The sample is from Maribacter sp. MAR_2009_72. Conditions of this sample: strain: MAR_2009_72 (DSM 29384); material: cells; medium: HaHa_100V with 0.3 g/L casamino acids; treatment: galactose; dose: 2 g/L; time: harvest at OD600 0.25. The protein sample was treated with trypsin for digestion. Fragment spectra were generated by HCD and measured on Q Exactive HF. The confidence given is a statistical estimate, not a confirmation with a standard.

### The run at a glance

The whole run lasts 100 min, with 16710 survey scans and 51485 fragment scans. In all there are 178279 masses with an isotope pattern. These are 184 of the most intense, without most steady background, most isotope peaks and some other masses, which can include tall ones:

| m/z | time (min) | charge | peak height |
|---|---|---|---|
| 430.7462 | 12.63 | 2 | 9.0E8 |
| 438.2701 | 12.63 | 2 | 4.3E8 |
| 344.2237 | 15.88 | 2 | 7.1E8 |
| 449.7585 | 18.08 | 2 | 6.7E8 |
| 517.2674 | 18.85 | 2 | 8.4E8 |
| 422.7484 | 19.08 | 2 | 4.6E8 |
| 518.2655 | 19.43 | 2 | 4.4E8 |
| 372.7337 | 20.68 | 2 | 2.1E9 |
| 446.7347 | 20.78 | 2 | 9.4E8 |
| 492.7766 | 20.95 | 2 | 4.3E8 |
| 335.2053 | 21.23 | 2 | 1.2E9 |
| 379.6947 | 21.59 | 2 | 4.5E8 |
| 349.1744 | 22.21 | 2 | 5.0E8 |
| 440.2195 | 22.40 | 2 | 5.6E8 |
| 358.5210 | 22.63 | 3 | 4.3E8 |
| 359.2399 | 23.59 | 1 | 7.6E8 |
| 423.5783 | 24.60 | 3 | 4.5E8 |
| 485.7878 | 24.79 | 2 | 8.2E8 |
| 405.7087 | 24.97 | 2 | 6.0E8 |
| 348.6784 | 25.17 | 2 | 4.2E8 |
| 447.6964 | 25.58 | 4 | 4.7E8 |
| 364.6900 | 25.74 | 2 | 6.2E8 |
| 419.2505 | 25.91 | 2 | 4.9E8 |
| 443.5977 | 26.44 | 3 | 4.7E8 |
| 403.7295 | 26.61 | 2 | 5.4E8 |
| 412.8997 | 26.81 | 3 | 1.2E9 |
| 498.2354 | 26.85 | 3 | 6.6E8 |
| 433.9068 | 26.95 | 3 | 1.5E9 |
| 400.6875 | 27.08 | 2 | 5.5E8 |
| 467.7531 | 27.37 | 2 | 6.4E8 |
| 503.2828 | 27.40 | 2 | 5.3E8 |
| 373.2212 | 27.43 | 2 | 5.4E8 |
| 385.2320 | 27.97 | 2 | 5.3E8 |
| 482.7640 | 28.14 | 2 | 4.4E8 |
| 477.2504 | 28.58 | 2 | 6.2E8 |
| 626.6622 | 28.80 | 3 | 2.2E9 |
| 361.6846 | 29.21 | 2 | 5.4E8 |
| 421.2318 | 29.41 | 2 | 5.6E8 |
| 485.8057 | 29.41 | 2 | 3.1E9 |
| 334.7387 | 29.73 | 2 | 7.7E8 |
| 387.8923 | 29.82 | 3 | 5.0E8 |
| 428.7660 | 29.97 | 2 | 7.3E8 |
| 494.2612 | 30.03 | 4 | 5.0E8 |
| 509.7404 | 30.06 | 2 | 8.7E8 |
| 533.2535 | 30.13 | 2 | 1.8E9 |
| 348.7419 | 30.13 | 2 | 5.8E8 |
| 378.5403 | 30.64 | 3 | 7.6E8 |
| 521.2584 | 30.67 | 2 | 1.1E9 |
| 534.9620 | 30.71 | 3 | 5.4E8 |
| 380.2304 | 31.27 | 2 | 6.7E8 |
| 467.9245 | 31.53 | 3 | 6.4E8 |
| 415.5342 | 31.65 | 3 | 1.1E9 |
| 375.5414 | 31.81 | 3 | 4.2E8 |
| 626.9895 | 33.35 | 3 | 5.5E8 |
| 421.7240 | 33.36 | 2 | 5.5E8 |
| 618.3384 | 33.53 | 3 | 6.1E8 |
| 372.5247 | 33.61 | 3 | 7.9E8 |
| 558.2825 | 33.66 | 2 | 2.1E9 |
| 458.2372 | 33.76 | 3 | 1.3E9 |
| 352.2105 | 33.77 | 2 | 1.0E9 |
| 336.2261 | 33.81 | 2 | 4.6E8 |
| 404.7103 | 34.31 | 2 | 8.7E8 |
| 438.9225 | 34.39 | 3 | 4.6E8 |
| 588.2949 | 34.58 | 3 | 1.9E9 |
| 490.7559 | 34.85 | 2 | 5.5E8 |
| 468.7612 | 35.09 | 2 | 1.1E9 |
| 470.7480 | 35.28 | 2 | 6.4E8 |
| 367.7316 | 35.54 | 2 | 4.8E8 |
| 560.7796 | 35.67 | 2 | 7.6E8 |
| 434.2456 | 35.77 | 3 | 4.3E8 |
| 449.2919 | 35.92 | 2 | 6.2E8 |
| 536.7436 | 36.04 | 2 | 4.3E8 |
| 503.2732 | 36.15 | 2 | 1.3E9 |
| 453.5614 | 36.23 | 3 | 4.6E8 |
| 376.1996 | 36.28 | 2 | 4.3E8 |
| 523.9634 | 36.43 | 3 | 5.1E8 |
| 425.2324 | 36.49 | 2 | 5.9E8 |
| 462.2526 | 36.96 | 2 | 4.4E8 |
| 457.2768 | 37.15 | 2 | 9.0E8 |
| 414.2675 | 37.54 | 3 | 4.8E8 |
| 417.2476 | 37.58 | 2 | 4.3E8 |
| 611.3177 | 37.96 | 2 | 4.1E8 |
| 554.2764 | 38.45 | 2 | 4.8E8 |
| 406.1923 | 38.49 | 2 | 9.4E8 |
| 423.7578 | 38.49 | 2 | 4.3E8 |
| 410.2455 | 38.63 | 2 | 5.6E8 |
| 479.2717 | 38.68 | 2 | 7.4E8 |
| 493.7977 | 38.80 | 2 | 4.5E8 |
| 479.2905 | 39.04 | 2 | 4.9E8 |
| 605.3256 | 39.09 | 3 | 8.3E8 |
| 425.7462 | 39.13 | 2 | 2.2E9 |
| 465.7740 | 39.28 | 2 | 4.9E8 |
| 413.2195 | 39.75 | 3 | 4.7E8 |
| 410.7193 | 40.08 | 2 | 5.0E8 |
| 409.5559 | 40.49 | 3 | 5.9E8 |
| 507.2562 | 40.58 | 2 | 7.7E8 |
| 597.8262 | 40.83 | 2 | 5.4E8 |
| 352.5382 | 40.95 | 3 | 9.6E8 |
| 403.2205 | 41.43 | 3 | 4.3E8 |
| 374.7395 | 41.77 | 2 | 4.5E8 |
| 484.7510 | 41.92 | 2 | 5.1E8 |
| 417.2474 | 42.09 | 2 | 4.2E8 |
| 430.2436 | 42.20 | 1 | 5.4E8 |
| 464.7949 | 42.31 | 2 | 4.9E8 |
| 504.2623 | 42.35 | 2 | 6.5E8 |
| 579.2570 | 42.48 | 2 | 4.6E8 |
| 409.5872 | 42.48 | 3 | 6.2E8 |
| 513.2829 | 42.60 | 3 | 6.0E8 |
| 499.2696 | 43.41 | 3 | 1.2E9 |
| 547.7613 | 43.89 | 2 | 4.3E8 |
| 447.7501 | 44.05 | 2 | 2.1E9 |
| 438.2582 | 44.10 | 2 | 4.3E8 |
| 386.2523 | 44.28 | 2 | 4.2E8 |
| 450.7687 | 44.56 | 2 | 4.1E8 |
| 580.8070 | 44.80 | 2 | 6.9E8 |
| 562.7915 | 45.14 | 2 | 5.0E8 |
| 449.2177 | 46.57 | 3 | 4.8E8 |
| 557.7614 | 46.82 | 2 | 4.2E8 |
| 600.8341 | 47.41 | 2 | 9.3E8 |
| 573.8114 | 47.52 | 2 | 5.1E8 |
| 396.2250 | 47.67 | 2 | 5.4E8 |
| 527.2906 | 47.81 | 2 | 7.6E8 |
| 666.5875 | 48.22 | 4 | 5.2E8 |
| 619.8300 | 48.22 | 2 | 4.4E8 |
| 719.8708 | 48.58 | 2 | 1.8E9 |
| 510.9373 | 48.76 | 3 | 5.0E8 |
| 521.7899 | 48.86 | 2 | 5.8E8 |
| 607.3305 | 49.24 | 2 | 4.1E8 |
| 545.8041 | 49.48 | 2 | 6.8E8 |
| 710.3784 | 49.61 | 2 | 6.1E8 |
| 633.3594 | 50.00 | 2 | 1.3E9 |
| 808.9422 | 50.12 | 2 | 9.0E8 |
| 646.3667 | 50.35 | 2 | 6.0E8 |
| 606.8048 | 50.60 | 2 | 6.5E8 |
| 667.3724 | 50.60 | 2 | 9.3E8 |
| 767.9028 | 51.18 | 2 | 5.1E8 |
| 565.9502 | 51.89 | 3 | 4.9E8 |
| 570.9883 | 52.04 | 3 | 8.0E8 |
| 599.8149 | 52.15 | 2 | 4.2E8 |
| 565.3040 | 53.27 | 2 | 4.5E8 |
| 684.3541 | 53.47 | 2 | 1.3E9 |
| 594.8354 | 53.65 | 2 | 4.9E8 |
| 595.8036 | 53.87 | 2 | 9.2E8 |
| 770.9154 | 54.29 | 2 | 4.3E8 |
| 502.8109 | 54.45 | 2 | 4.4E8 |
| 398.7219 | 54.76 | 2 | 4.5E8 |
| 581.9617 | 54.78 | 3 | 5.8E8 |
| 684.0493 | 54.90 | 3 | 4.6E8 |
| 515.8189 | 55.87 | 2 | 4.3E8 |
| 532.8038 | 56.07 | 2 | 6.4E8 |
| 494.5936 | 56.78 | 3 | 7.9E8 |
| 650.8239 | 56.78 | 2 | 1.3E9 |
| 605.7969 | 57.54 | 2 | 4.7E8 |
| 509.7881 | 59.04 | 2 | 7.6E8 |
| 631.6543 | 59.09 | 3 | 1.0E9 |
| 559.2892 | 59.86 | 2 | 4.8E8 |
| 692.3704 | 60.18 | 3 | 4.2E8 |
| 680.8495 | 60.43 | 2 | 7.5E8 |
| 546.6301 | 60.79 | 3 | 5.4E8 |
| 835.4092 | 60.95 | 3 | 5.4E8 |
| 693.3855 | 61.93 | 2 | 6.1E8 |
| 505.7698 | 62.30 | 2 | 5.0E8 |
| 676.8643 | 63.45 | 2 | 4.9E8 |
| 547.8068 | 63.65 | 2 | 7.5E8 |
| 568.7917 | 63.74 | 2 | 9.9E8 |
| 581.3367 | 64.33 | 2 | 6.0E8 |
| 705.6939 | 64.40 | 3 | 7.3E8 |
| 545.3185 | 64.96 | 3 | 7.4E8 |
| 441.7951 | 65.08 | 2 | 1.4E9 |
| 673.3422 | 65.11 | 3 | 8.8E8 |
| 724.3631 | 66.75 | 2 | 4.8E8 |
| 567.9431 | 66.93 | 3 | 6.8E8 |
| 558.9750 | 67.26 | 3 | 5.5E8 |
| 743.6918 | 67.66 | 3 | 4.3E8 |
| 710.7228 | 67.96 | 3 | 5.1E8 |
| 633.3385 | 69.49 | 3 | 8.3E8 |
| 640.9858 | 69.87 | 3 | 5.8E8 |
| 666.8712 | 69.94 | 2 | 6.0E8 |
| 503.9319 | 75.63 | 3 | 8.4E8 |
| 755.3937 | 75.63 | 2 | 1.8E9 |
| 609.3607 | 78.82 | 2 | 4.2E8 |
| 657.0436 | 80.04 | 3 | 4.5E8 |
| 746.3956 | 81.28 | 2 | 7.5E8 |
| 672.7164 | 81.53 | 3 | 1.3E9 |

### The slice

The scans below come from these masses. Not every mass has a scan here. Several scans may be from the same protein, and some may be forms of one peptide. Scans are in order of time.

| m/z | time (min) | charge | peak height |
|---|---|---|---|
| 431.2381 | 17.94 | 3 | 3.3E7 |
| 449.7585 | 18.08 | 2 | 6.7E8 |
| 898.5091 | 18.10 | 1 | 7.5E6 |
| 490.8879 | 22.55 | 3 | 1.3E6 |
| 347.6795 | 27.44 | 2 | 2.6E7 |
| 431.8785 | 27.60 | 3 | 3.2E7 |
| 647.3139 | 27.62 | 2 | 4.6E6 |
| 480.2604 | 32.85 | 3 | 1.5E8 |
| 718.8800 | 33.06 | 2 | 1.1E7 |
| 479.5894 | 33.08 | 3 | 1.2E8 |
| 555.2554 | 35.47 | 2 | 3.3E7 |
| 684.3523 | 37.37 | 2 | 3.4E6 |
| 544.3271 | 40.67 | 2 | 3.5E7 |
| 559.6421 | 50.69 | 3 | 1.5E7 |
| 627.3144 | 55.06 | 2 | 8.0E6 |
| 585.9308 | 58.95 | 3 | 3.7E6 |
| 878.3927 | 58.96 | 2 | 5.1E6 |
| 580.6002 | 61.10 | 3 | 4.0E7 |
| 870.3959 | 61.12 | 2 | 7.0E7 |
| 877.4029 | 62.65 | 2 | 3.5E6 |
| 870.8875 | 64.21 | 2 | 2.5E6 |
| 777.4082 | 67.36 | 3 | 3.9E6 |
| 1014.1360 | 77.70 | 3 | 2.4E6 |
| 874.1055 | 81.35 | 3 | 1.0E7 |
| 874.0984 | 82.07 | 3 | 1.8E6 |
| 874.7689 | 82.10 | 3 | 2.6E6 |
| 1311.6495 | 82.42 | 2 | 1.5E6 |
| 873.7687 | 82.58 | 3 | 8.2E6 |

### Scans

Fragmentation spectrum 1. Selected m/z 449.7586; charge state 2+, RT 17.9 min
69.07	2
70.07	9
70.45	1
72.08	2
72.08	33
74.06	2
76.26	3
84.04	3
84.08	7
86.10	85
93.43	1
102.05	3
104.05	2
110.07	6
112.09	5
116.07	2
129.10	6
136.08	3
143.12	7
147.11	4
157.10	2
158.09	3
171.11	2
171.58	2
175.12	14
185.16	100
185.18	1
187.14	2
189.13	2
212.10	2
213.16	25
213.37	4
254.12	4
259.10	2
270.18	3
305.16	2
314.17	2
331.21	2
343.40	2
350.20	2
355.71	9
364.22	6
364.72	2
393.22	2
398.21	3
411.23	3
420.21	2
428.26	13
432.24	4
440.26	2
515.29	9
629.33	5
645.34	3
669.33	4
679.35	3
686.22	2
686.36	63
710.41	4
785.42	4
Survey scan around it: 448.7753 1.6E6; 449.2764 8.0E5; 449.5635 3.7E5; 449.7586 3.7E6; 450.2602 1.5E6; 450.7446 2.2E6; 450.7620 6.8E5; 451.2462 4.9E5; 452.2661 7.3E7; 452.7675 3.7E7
Annotated peaks:
70.07 → imm(P)
72.08 → imm(V)
86.10 → imm(L/I)
112.09 → imm(R-17)
129.10 → VG-28 internal
157.10 → VG internal
158.09 → y1-17
175.12 → y1
185.16 → a2
213.16 → b2
259.10 → GNS internal
270.18 → b3
331.21 → y3
393.22 → y8^2
411.23 → y4-17
428.26 → y4
515.29 → y5
629.33 → y6
669.33 → y7-17
686.36 → y7
785.42 → y8
Likeliest peptide: LVGNSPGVR
Confidence: 99%

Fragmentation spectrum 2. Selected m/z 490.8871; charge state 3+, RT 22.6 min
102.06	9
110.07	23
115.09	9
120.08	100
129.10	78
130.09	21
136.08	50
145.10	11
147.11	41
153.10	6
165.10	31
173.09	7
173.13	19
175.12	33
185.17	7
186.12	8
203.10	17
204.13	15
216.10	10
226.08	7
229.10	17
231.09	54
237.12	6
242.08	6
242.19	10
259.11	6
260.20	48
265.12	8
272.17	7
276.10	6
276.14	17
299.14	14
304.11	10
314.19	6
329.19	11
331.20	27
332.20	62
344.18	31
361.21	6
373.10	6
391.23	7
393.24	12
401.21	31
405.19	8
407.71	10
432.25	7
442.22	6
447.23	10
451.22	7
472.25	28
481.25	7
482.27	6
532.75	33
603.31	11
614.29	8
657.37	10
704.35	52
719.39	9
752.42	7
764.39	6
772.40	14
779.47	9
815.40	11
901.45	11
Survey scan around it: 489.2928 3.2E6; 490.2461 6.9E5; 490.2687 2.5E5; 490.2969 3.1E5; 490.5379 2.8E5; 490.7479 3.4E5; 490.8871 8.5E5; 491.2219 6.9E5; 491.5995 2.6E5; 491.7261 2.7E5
Annotated peaks:
102.06 → imm(E)
136.08 → imm(Y)
175.12 → y1
216.10 → a2
226.08 → b2-18
329.19 → y6^2
401.21 → y3
442.22 → y8-18^2
451.22 → y8^2
472.25 → y4
532.75 → y9^2
614.29 → y10^2
657.37 → y6
772.40 → y7
901.45 → y8
Likeliest peptide: NEYYEDGKAPER
Confidence: 99%

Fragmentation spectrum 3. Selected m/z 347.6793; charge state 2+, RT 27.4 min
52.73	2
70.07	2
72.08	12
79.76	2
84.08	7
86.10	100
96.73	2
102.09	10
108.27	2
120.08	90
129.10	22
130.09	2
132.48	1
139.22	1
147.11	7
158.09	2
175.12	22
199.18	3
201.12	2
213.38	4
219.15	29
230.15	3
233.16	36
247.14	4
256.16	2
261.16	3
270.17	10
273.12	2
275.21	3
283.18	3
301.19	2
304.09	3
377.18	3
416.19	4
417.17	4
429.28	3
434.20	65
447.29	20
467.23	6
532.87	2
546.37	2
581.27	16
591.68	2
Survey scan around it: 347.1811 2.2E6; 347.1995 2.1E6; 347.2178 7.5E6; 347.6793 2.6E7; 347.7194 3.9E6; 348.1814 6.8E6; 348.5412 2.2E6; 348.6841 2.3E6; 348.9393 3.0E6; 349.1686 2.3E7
Annotated peaks: -
Likeliest peptide: unknown

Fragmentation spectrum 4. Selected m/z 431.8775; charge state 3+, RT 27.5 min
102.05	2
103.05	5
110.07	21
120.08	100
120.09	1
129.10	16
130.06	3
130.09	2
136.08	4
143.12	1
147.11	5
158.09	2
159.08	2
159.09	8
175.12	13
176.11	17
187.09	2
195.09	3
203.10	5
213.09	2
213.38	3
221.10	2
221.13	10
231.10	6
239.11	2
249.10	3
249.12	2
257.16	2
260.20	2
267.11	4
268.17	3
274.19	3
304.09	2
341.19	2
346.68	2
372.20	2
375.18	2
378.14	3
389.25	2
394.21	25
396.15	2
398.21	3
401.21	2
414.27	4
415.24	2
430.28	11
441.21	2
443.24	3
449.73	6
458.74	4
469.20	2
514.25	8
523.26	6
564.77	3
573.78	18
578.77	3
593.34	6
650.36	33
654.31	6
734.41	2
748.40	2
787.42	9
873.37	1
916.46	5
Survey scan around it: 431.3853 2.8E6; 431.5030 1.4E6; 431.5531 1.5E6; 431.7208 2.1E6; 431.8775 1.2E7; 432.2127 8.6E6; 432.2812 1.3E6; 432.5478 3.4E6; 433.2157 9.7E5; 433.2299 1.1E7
Annotated peaks:
102.05 → imm(E)
110.07 → imm(H)
120.08 → imm(F)
136.08 → imm(Y)
158.09 → y1-17
175.12 → y1
195.09 → HG internal
203.10 → TE-28 internal
213.09 → TE-18 internal
221.13 → a2
231.10 → TE internal
239.11 → EH-28 internal
249.10 → EH-18 internal
249.12 → b2
257.16 → y2-17
267.11 → EH internal
274.19 → y2
378.14 → EEH-18 internal
394.21 → y7^2
396.15 → EEH internal
430.28 → y4
449.73 → y8-18^2
458.74 → y8^2
514.25 → y9-18^2
523.26 → y9^2
564.77 → y10-18^2
573.78 → y10^2
593.34 → y5
650.36 → y6
787.42 → y7
916.46 → y8
Likeliest peptide: FTEEHGYGVVR
Confidence: 99%

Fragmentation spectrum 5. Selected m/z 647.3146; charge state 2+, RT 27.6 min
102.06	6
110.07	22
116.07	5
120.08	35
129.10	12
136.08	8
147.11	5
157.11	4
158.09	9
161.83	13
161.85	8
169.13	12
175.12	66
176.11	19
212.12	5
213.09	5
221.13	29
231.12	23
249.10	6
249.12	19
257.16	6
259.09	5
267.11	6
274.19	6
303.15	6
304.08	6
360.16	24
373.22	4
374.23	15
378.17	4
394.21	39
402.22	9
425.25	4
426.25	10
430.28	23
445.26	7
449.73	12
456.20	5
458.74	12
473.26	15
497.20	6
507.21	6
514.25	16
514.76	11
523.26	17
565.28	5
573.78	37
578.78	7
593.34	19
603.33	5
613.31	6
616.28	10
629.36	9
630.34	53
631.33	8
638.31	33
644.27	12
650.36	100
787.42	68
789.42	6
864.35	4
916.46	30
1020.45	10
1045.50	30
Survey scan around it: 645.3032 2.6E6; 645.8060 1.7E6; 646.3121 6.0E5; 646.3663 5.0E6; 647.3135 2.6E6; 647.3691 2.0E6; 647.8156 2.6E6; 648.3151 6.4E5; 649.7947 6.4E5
Same neutral mass as scan 4, at another charge and at about the same time. Shared peaks include that scan's y5, y6, y7, y7^2, y8, y8^2, y9^2 and y10^2.
Annotated peaks:
102.06 → imm(E)
110.07 → imm(H)
120.08 → imm(F)
136.08 → imm(Y)
157.11 → y1-18
158.09 → y1-17
175.12 → y1
221.13 → a2
231.12 → b2-18
249.10 → EH-18 internal
249.12 → b2
257.16 → y2-17
259.09 → EE internal
267.11 → EH internal
274.19 → y2
360.16 → b3-18
378.17 → b3
394.21 → y7^2
430.28 → y4
449.73 → y8-18^2
458.74 → y8^2
497.20 → TEEH internal
507.21 → b4
514.25 → y9-18^2
523.26 → y9^2
573.78 → y10^2
593.34 → y5
616.28 → a5
638.31 → parent-18^2
644.27 → b5
650.36 → y6
787.42 → y7
864.35 → b7
916.46 → y8
1020.45 → b9
1045.50 → y9
Likeliest peptide: FTEEHGYGVVR
Confidence: 99%

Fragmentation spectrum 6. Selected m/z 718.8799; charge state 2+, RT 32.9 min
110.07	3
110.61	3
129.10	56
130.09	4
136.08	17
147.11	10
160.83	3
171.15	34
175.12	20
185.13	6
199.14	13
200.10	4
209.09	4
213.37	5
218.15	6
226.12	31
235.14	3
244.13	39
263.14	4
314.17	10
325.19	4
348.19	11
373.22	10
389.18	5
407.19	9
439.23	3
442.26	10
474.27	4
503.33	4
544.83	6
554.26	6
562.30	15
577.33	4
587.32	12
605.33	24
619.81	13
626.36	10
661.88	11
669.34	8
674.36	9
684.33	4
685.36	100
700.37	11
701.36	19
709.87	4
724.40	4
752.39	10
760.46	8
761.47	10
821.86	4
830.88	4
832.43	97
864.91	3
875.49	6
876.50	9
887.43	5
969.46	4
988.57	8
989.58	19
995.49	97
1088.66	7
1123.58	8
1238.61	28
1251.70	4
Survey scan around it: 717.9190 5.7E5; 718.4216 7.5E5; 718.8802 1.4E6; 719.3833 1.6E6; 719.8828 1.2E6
Annotated peaks:
136.08 → imm(Y)
171.15 → a2
175.12 → y1
199.14 → b2
244.13 → DK internal
314.17 → b3
373.22 → y3
407.19 → DKY internal
439.23 → KYF internal
442.26 → b4
474.27 → y4
562.30 → y9^2
577.33 → a5
587.32 → b5-18
605.33 → b5
619.81 → y10^2
669.34 → y11^2
685.36 → y6
709.87 → parent-18^2
724.40 → a6
752.39 → b6
832.43 → y7
995.49 → y8
1123.58 → y9
1238.61 → y10
Likeliest peptide: VVDKYFPNTPTR
Confidence: 99%

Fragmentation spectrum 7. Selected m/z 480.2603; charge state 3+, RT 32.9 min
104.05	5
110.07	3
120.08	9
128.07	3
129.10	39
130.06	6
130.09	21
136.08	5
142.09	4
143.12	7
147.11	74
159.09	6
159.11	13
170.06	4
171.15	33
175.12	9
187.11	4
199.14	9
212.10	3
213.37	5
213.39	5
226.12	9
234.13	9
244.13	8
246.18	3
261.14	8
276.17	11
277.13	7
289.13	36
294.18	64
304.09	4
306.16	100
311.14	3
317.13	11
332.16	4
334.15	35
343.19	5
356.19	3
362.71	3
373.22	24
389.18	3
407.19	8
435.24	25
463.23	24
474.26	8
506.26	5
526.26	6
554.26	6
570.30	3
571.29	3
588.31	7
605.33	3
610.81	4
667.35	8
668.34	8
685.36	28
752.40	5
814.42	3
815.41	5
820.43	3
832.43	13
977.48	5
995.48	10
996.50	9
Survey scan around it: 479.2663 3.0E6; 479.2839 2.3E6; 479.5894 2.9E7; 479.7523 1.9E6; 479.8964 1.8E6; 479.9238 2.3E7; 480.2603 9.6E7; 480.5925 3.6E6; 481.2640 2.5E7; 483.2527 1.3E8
Annotated peaks:
120.08 → imm(F)
136.08 → imm(Y)
171.15 → a2
175.12 → y1
187.11 → y3^2
199.14 → b2
276.17 → y2
343.19 → y6^2
356.19 → y3-17
373.22 → y3
407.19 → DKY internal
474.26 → y4
554.26 → DKYF internal
570.30 → y5-18
571.29 → y5-17
588.31 → y5
605.33 → b5
610.81 → y10-18^2
667.35 → y6-18
668.34 → y6-17
685.36 → y6
752.40 → b6
814.42 → y7-18
815.41 → y7-17
832.43 → y7
977.48 → y8-18
995.48 → y8
Likeliest peptide: VVDKYFPNTPTR isolated at M+2
Confidence: 99%

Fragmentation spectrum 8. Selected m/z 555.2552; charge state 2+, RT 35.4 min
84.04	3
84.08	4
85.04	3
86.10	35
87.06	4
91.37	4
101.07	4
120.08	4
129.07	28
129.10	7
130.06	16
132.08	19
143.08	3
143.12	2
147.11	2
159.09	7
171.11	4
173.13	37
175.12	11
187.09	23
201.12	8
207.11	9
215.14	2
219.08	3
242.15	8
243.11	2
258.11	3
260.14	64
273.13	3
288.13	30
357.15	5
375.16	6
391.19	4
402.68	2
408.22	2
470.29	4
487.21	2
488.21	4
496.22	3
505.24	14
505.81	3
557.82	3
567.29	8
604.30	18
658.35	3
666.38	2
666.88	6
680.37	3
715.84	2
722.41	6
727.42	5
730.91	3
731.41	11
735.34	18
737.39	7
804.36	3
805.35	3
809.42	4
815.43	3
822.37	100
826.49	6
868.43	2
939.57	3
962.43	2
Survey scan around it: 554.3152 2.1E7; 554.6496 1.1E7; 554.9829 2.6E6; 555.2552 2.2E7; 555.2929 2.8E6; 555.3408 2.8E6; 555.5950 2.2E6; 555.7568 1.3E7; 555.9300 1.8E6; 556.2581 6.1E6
Annotated peaks:
84.04 → imm(E-18)
87.06 → imm(N)
159.09 → imm(W)
175.12 → y1
219.08 → SM internal
260.14 → a2
288.13 → b2
357.15 → b3-18
375.16 → b3
391.19 → y3
402.68 → y7-18^2
488.21 → y4-17
496.22 → y8-17^2
505.24 → y4
604.30 → y5
735.34 → y6
804.36 → y7-18
805.35 → y7-17
822.37 → y7
Likeliest peptide: TWSMVNSER
Confidence: 99%
Probably mixed in: GALMGLPDAHK (2+), giving b2 129.07, y1 147.11, b3 242.15, y5 567.29, y6 680.37, y7 737.39, y8 868.43

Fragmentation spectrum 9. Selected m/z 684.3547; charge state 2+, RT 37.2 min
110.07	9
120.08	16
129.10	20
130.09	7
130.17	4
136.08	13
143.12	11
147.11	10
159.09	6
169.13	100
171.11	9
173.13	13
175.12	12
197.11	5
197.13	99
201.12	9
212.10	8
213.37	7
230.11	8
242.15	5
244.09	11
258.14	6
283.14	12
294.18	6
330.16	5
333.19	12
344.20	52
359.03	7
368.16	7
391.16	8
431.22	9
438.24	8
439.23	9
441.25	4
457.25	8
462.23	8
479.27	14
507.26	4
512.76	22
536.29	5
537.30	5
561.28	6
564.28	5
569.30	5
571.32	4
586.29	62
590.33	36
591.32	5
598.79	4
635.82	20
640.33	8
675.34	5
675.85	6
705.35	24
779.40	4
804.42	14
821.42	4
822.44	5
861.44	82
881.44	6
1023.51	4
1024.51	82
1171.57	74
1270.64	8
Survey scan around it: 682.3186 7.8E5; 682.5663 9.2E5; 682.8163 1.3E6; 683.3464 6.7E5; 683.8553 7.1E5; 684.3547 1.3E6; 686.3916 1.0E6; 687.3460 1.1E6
Annotated peaks:
120.08 → imm(F)
136.08 → imm(Y)
169.13 → a2
175.12 → y1
197.13 → b2
258.14 → KE internal
333.19 → y3
344.20 → b3
368.16 → FYG internal
431.22 → y8^2
462.23 → y4
479.27 → a4
507.26 → b4
512.76 → y9^2
536.29 → a5
564.28 → b5
586.29 → y10^2
590.33 → y5
635.82 → y11^2
675.34 → parent-18^2
675.85 → parent-18^2 13C
705.35 → y6
804.42 → y7
861.44 → y8
1024.51 → y9
1171.57 → y10
1270.64 → y11
Likeliest peptide: PVFYGVDKETGR
Confidence: 99%

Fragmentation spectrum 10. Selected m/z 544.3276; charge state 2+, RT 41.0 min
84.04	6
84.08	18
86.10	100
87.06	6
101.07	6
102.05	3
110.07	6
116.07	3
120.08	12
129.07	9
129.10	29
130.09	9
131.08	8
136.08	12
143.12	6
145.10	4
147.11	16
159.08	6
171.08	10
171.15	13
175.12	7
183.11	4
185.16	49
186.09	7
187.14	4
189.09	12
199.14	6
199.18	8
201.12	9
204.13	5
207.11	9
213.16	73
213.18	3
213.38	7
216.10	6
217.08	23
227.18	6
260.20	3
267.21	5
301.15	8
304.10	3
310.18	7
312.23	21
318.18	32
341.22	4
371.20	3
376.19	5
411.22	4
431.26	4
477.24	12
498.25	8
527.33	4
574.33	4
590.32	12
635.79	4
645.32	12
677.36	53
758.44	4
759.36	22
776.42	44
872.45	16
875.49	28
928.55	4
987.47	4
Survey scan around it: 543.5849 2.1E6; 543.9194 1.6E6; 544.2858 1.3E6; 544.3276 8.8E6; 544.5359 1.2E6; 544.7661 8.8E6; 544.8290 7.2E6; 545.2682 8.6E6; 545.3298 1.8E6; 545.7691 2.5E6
Annotated peaks:
86.10 → imm(L/I)
87.06 → imm(N)
171.08 → TS-18 internal
171.15 → VV-28 internal
175.12 → y1
183.11 → SI-18 internal
185.16 → a2
189.09 → TS internal
199.14 → VV internal
201.12 → SI internal
213.16 → b2
312.23 → b3
376.19 → y3
477.24 → y4
590.32 → y5
677.36 → y6
776.42 → y7
875.49 → y8
Likeliest peptide: VLVVSITSNR
Confidence: 99%
Probably mixed in: TDINFSTYK (2+), giving y1 147.11, b2 217.08, y2 310.18, y3 411.22, y4 498.25, y5 645.32, y6 759.36, y7 872.45, y8 987.47

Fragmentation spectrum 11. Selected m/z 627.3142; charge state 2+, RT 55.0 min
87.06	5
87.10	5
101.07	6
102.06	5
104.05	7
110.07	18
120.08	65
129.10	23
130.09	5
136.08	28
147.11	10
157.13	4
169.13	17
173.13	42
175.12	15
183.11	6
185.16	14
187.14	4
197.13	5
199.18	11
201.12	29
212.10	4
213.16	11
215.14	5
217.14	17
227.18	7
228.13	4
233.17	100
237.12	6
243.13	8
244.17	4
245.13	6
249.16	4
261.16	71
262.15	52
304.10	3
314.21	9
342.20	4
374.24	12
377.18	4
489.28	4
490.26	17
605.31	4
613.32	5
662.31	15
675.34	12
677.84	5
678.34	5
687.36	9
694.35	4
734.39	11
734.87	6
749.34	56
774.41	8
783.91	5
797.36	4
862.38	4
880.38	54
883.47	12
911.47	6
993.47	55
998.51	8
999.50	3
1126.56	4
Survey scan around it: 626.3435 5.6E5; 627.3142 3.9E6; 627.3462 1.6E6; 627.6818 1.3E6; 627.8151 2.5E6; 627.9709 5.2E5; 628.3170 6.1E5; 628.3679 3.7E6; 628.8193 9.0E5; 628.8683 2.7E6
Annotated peaks:
104.05 → imm(M)
120.08 → imm(F)
175.12 → y1
199.18 → II-28 internal
217.14 → IM-28 internal
227.18 → II internal
233.17 → a2
245.13 → IM internal
261.16 → b2
262.15 → y2
374.24 → b3
377.18 → y3
490.26 → y4
662.31 → y6
749.34 → y7
862.38 → y8-18
880.38 → y8
993.47 → y9
Likeliest peptide: FIIMSGDIDSR
Confidence: 99%

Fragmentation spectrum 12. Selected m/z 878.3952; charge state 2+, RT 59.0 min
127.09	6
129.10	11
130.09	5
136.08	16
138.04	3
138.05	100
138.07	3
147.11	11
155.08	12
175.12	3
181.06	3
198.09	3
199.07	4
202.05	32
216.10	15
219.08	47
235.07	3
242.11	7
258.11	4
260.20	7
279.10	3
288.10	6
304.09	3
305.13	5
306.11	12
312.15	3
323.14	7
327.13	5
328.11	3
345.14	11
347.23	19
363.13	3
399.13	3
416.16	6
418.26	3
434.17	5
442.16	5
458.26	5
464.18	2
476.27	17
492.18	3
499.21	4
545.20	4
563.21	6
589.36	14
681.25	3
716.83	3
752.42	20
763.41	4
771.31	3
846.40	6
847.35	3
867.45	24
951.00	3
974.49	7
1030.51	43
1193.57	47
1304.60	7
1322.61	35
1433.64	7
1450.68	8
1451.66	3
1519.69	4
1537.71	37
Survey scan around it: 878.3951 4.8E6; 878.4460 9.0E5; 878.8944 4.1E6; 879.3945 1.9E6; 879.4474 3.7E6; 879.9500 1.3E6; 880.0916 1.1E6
Annotated peaks:
129.10 → y1-18
130.09 → y1-17
136.08 → imm(Y)
147.11 → y1
155.08 → b2-64
198.09 → SQ-18 internal
216.10 → SQ internal
219.08 → b2
235.07 → M[Oxidation]S internal
242.11 → b3-64
258.11 → QE internal
260.20 → y2
279.10 → YD internal
288.10 → b3-18
306.11 → b3
327.13 → SQE-18 internal
345.14 → SQE internal
347.23 → y3
363.13 → M[Oxidation]SQ internal
416.16 → b4-18
434.17 → b4
442.16 → YYD internal
458.26 → y4-18
476.27 → y4
492.18 → M[Oxidation]SQE internal
499.21 → b5-64
545.20 → b5-18
563.21 → b5
589.36 → y5
716.83 → y11-18^2
752.42 → y6
846.40 → parent-64^2
867.45 → y7
1030.51 → y8
1193.57 → y9
1304.60 → y10-18
1322.61 → y10
1433.64 → y11-17
1450.68 → y11
1519.69 → y12-18
1537.71 → y12
Likeliest peptide: AM[Oxidation]SQEYYDYLESLK
Confidence: 99%

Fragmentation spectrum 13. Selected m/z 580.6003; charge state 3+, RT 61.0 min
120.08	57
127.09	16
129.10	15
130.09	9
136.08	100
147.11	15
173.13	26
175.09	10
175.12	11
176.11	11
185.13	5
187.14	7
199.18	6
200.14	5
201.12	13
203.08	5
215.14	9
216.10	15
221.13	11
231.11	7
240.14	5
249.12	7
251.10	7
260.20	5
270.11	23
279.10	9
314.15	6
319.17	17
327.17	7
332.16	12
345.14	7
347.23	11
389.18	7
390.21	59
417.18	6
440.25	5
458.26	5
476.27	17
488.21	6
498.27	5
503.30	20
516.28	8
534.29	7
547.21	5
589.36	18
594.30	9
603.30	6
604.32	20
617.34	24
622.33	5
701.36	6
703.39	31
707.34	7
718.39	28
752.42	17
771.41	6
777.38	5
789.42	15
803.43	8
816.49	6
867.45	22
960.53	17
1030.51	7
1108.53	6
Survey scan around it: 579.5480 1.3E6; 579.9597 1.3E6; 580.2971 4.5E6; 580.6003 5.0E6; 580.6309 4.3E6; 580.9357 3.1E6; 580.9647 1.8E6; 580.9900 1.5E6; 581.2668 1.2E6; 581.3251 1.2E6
Compared with scan 12, the neutral mass is about 16.00 Da lighter. Shared peaks include scan 12's y1, y2, y3, y4, y5, y6, y7 and y8. Shifted by that mass: scan 12's b2 to 203.08, b5 to 547.21.
Annotated peaks:
129.10 → y1-18
130.09 → y1-17
136.08 → imm(Y)
147.11 → y1
175.09 → a2
203.08 → b2
260.20 → y2
345.14 → SQE internal
347.23 → y3
458.26 → y4-18
476.27 → y4
547.21 → b5
589.36 → y5
752.42 → y6
867.45 → y7
1030.51 → y8
Likeliest peptide: AMSQEYYDYLESLK
Confidence: 99%
Probably mixed in: FTTLAPGDFATNIASGR (3+), giving y1 175.12, b2 249.12, y3 319.17, y4 390.21, y5 503.30, b5 534.29, y6 617.34, y7 718.39, y8 789.42

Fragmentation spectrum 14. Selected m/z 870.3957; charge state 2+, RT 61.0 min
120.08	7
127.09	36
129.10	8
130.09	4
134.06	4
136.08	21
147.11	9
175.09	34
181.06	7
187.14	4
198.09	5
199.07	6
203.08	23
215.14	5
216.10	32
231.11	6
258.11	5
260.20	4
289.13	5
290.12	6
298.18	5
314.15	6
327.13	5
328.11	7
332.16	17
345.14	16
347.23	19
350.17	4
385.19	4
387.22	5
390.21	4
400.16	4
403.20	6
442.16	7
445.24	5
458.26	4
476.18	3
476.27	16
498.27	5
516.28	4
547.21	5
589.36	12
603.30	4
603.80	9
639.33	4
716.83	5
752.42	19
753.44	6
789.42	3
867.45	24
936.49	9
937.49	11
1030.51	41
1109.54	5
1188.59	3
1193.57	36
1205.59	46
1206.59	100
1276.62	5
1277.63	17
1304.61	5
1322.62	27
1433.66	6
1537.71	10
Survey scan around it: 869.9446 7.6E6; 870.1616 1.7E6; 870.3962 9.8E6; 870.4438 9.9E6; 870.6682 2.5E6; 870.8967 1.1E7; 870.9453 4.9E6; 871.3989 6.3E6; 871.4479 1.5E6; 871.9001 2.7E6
The same neutral mass as scan 13, in a different charge state and at about the same time. Shared peaks include scan 13's y1, y2, y3, y4, y5, y6, y7 and y8.
Annotated peaks:
129.10 → y1-18
130.09 → y1-17
136.08 → imm(Y)
147.11 → y1
175.09 → a2
198.09 → SQ-18 internal
203.08 → b2
216.10 → SQ internal
258.11 → QE internal
260.20 → y2
290.12 → b3
327.13 → SQE-18 internal
345.14 → SQE internal
347.23 → y3
400.16 → b4-18
442.16 → YYD internal
458.26 → y4-18
476.18 → MSQE internal
476.27 → y4
547.21 → b5
589.36 → y5
716.83 → y11-18^2
752.42 → y6
867.45 → y7
1030.51 → y8
1193.57 → y9
1304.61 → y10-18
1322.62 → y10
1433.66 → y11-17
1537.71 → y12
Likeliest peptide: AMSQEYYDYLESLK
Confidence: 99%
Probably mixed in: FTTLAPGDFATNIASGR (2+), giving b3 350.17, y4 390.21, y8 789.42, y9 936.49, y12 1205.59, y13 1276.62

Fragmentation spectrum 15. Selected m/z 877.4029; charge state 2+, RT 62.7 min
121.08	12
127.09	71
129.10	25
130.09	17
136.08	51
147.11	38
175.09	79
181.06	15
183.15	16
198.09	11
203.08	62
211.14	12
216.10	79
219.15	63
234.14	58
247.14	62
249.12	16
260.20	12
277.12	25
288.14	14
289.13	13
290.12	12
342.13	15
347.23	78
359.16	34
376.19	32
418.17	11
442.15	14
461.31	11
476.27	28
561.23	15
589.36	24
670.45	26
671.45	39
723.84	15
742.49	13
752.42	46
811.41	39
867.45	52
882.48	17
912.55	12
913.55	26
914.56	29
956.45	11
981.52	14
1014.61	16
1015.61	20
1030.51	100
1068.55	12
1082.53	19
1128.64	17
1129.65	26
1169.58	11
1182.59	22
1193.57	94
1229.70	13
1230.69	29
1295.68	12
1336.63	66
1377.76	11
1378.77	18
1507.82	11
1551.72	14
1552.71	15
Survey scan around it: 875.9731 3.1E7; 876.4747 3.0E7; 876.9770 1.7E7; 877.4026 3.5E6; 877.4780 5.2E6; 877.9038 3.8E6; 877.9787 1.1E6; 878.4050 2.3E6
Compared with scan 13, the neutral mass is about 14.01 Da heavier. The peaks in common include that scan's y1, y2, y3, y4, y5, y6, y7 and y8. Shifted by that mass: that scan's b5 to 561.23.
Annotated peaks:
129.10 → y1-18
130.09 → y1-17
136.08 → imm(Y)
147.11 → y1
175.09 → a2
198.09 → SQ-18 internal
203.08 → b2
216.10 → SQ internal
260.20 → y2
290.12 → b3
347.23 → y3
359.16 → SQE[Methyl] internal
476.27 → y4
561.23 → b5
589.36 → y5
723.84 → y11-18^2
752.42 → y6
867.45 → y7
1030.51 → y8
1193.57 → y9
1336.63 → y10
1551.72 → y12
1552.71 → y12 13C
Likeliest peptide: AMSQE[Methyl]YYDYLESLK
Confidence: 90%

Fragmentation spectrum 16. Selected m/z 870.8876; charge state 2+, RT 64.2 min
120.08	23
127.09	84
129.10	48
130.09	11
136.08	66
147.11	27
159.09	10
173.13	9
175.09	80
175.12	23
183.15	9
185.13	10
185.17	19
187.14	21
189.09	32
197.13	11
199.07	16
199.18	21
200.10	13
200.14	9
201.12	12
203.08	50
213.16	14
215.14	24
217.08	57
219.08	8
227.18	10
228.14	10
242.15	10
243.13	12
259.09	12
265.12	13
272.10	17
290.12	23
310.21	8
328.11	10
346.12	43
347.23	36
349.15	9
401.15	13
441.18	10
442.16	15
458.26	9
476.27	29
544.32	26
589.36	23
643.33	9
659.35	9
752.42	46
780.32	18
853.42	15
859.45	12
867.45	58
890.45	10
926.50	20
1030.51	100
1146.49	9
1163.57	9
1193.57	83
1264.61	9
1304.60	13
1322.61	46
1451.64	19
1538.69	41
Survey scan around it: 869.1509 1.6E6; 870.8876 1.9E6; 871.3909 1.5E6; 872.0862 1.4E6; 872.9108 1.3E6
Against scan 13, the neutral mass is about 0.98 Da heavier. The peaks in common include scan 13's b2, y1, y3, y4, y5, y6, y7 and y8.
Annotated peaks:
129.10 → y1-18
130.09 → y1-17
136.08 → imm(Y)
147.11 → y1
173.13 → SL-28 internal
175.09 → a2
189.09 → SQ[Deamidated]-28 internal
199.07 → SQ[Deamidated]-18 internal
201.12 → SL internal
203.08 → b2
215.14 → LE-28 internal
217.08 → SQ[Deamidated] internal
219.08 → MS internal
243.13 → LE internal
259.09 → Q[Deamidated]E internal
272.10 → b3-18
290.12 → b3
328.11 → SQ[Deamidated]E-18 internal
346.12 → SQ[Deamidated]E internal
347.23 → y3
401.15 → b4-18
442.16 → YYD internal
458.26 → y4-18
476.27 → y4
589.36 → y5
752.42 → y6
867.45 → y7
1030.51 → y8
1193.57 → y9
1304.60 → y10-18
1322.61 → y10
1451.64 → y11
1538.69 → y12
Likeliest peptide: AMSQ[Deamidated]EYYDYLESLK
Confidence: 99%

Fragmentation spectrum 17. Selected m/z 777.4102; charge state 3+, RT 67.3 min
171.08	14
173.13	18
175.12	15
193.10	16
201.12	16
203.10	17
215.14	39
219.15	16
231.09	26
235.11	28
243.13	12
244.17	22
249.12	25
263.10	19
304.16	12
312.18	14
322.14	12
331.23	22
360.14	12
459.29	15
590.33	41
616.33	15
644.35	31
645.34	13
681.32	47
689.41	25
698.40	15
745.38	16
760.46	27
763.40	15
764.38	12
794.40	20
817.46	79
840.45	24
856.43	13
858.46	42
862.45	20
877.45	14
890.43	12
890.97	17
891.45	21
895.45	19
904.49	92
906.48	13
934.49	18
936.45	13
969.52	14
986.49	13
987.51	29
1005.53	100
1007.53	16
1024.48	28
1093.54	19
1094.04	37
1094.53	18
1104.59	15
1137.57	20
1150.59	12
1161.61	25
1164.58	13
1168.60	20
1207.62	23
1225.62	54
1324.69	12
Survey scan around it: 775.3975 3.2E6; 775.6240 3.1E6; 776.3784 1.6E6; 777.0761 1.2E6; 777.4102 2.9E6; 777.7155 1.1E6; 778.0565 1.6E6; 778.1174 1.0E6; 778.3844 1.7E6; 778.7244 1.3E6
Annotated peaks:
173.13 → IS-28 internal
201.12 → IS internal
215.14 → a2
243.13 → b2
304.16 → FVG internal
322.14 → GYT internal
331.23 → y3
459.29 → y4
590.33 → y5
689.41 → y6
745.38 → b7
817.46 → y8
840.45 → b8-18
858.46 → b8
877.45 → y17-17^2
904.49 → y9
987.51 → b9-18
1005.53 → b9
1104.59 → b10
1150.59 → y11-18
1161.61 → b11
1168.60 → y11
1207.62 → y12-18
1225.62 → y12
1324.69 → b12
Likeliest peptide: EISKTEGIFVGYTSGAVMQALK isolated at M+1
Confidence: 99%

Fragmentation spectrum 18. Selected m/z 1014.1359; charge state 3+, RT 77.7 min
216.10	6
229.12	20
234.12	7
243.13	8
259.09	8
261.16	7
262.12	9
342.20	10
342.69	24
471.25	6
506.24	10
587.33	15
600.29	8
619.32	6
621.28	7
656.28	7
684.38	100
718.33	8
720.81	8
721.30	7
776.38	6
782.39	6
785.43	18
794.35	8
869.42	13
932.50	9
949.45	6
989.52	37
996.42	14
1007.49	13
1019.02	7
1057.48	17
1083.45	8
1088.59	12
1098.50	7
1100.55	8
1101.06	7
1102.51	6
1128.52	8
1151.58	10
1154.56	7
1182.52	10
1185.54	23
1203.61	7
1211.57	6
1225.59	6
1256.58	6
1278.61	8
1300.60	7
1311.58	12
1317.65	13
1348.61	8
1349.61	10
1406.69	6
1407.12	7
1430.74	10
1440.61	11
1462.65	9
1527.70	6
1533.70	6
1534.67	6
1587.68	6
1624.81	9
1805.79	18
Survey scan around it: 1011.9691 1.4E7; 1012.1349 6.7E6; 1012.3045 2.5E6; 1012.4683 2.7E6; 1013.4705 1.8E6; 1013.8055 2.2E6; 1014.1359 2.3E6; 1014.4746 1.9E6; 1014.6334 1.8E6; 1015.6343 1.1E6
Annotated peaks:
229.12 → b2
261.16 → y2
342.20 → b3
471.25 → b4
506.24 → y4
600.29 → b5
619.32 → y5
782.39 → y6
869.42 → y7
1057.48 → y9
1128.52 → y10
1185.54 → y11
1278.61 → b12
1348.61 → y12
1349.61 → y12 13C
1462.65 → y13
1533.70 → y14
Likeliest peptide: DIIEEYSGTQAANLANYGAGMSYLNMNK isolated at M+2
Confidence: 90%

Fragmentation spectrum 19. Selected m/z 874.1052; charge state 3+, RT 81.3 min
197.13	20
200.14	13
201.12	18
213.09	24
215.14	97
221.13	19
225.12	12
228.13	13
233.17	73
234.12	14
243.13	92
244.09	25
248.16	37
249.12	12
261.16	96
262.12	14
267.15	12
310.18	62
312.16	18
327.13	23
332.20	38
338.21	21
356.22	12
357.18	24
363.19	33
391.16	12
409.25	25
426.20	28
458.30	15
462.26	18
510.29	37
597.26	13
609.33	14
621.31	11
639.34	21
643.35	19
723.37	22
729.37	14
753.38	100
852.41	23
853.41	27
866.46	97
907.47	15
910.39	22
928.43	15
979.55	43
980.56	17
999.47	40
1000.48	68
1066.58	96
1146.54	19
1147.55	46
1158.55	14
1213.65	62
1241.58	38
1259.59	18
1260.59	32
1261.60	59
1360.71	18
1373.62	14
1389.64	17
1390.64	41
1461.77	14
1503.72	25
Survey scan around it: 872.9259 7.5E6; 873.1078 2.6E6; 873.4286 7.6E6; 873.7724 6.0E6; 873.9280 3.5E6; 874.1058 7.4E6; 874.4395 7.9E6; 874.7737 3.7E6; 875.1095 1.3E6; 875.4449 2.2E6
Annotated peaks:
200.14 → LN-28 internal
201.12 → SL internal
213.09 → PD internal
221.13 → TF-28 internal
228.13 → LN internal
233.17 → a2
244.09 → NE internal
249.12 → TF internal
261.16 → b2
310.18 → y2
312.16 → PDV internal
332.20 → b3
357.18 → LNE internal
409.25 → y3
426.20 → PDVN internal
510.29 → y4
639.34 → y5
643.35 → b6
753.38 → y6
866.46 → y7
979.55 → y8
1066.58 → y9
1158.55 → b11
1213.65 → y10
1241.58 → b12-18
1259.59 → b12
1260.59 → b12 13C
1360.71 → y11
1389.64 → b13-17
1390.64 → b13-17 13C
1461.77 → y12
Likeliest peptide: LFAPDVNGNTETFFSLLNETVYK isolated at M+1
Confidence: 98%

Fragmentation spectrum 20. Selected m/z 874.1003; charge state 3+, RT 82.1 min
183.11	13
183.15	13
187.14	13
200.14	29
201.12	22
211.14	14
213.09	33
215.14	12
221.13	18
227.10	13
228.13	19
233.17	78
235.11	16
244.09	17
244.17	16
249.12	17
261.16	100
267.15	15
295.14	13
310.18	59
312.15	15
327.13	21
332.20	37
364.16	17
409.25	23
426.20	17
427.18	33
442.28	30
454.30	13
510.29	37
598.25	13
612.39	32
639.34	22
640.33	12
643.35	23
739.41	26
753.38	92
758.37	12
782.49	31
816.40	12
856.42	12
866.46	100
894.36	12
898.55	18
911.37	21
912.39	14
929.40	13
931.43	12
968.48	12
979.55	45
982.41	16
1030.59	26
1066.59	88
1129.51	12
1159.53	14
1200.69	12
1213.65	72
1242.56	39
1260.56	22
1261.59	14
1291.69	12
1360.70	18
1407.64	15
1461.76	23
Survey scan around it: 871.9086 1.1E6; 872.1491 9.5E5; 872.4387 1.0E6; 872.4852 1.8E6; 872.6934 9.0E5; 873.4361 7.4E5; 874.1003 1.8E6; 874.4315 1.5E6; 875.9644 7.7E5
Annotated peaks:
183.11 → SL-18 internal
200.14 → LN-28 internal
201.12 → SL internal
213.09 → PD internal
221.13 → TF-28 internal
228.13 → LN internal
233.17 → a2
235.11 → FS internal
244.09 → NE internal
249.12 → TF internal
261.16 → b2
267.15 → FF-28 internal
295.14 → FF internal
310.18 → y2
312.15 → PDV internal
332.20 → b3
409.25 → y3
427.18 → PDVN[Deamidated] internal
510.29 → y4
598.25 → PDVN[Deamidated]GN internal
639.34 → y5
643.35 → b6
753.38 → y6
758.37 → b7
866.46 → y7
979.55 → y8
1066.59 → y9
1159.53 → b11
1213.65 → y10
1242.56 → b12-18
1360.70 → y11
1407.64 → b13
1461.76 → y12
Likeliest peptide: LFAPDVN[Deamidated]GNTETFFSLLNETVYK
Confidence: 95%

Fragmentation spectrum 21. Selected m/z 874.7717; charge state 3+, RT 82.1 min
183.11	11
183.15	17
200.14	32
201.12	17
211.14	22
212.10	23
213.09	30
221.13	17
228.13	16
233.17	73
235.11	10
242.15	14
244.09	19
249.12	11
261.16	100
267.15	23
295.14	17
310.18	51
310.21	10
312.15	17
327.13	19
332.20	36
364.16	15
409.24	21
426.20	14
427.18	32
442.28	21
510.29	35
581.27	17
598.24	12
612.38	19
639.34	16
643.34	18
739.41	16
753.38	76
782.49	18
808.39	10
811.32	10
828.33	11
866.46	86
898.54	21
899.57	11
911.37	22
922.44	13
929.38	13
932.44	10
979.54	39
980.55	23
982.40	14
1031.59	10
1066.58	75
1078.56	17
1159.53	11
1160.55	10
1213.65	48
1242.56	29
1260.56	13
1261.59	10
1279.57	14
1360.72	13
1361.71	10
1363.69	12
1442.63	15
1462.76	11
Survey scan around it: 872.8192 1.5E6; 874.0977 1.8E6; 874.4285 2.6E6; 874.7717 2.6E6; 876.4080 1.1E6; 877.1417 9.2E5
Annotated peaks:
183.11 → SL-18 internal
200.14 → LN-28 internal
201.12 → SL internal
213.09 → PD internal
221.13 → TF-28 internal
228.13 → LN internal
233.17 → a2
235.11 → FS internal
244.09 → NE internal
249.12 → TF internal
261.16 → b2
267.15 → FF-28 internal
295.14 → FF internal
310.18 → y2
312.15 → PDV internal
332.20 → b3
409.24 → y3
427.18 → PDVN[Deamidated] internal
510.29 → y4
639.34 → y5
643.34 → b6
753.38 → y6
866.46 → y7
1066.58 → y9
1159.53 → b11
1213.65 → y10
1242.56 → b12-18
1360.72 → y11
Likeliest peptide: LFAPDVN[Deamidated]GNTETFFSLLNETVYK isolated at M+2
Confidence: 65%
Alternatives: LFAPDVNGN[Deamidated]TETFFSLLNETVYK isolated at M+2 25%

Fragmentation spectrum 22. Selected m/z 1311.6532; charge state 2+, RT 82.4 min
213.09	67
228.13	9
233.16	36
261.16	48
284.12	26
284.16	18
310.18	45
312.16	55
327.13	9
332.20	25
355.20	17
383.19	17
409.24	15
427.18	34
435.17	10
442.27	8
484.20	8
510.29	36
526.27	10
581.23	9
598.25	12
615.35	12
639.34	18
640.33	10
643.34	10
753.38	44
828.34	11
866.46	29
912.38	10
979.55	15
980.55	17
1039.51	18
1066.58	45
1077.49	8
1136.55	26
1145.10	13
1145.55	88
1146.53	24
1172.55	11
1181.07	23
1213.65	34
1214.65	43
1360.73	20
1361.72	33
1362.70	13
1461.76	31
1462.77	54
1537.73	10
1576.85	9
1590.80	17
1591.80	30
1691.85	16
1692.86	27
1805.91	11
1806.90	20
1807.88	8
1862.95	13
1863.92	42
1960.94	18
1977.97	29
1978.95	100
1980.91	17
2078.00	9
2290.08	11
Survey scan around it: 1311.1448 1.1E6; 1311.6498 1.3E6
Annotated peaks:
213.09 → PD internal
228.13 → LN internal
233.16 → a2
261.16 → b2
284.12 → APD internal
310.18 → y2
312.16 → PDV internal
332.20 → b3
383.19 → APDV internal
409.24 → y3
510.29 → y4
526.27 → b5-18
598.25 → PDVNGN[Deamidated] internal
615.35 → a6
639.34 → y5
643.34 → b6
753.38 → y6
866.46 → y7
979.55 → y8
980.55 → y8 13C
1066.58 → y9
1136.55 → y20-17^2
1213.65 → y10
1214.65 → y10 13C
1360.73 → y11
1461.76 → y12
1462.77 → y12 13C
1590.80 → y13
1591.80 → y13 13C
1691.85 → y14
1692.86 → y14 13C
1806.90 → y15
1863.92 → y16
1960.94 → y17-17
1977.97 → y17
Likeliest peptide: LFAPDVNGN[Deamidated]TETFFSLLNETVYK isolated at M+2
Confidence: 45%
Alternatives: LFAPDVN[Deamidated]GNTETFFSLLNETVYK isolated at M+2 40%; something unlisted 15%

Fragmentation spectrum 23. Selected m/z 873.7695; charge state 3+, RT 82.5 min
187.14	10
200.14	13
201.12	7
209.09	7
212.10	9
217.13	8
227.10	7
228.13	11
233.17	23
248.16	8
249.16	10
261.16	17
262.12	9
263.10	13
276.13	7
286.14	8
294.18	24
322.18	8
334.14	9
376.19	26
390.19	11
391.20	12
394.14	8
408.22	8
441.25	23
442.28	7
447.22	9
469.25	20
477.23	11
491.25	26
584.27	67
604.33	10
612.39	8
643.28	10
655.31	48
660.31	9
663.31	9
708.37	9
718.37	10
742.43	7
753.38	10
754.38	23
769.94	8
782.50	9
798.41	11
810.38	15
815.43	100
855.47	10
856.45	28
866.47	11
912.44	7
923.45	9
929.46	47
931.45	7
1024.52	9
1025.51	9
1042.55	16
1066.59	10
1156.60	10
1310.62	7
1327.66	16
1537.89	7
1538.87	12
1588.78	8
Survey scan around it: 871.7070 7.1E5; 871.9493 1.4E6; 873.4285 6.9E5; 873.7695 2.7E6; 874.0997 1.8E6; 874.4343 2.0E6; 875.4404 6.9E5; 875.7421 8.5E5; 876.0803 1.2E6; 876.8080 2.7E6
Against scan 20, the neutral mass is about 0.99 Da lighter. The peaks in common include that scan's b2, y6, y7 and y9.
Annotated peaks:
233.17 → a2
261.16 → b2
753.38 → y6
866.47 → y7
923.45 → y16-17^2
1066.59 → y9
Likeliest peptide: LFAPDVNGNTETFFSLLNETVYK
Confidence: 60%
Alternatives: something unlisted 40%

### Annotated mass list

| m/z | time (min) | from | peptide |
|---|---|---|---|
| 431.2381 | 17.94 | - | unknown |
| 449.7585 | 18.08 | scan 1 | LVGNSPGVR |
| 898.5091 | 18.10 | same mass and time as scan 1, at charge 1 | LVGNSPGVR |
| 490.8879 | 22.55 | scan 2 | NEYYEDGKAPER |
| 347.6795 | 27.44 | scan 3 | unknown |
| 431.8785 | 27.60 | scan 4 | FTEEHGYGVVR |
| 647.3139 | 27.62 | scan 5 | FTEEHGYGVVR |
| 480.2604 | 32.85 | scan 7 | VVDKYFPNTPTR isolated at M+2 |
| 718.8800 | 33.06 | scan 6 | VVDKYFPNTPTR |
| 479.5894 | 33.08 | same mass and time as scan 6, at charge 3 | VVDKYFPNTPTR |
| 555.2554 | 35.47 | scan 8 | TWSMVNSER |
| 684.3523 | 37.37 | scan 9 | PVFYGVDKETGR |
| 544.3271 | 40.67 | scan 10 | VLVVSITSNR |
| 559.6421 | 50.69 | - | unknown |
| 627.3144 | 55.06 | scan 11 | FIIMSGDIDSR |
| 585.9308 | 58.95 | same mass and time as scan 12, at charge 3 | AM[Oxidation]SQEYYDYLESLK |
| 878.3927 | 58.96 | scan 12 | AM[Oxidation]SQEYYDYLESLK |
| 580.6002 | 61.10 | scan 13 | AMSQEYYDYLESLK |
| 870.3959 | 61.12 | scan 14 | AMSQEYYDYLESLK |
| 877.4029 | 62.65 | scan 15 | AMSQE[Methyl]YYDYLESLK |
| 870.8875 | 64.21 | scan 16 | AMSQ[Deamidated]EYYDYLESLK |
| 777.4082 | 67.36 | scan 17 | EISKTEGIFVGYTSGAVMQALK isolated at M+1 |
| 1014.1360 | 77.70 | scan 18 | DIIEEYSGTQAANLANYGAGMSYLNMNK isolated at M+2 |
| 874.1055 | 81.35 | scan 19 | LFAPDVNGNTETFFSLLNETVYK isolated at M+1 |
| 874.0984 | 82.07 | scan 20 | LFAPDVN[Deamidated]GNTETFFSLLNETVYK |
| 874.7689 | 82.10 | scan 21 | LFAPDVN[Deamidated]GNTETFFSLLNETVYK isolated at M+2 (uncertain) |
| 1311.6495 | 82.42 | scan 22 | LFAPDVNGN[Deamidated]TETFFSLLNETVYK isolated at M+2 (uncertain) |
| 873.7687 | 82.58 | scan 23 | LFAPDVNGNTETFFSLLNETVYK (uncertain) |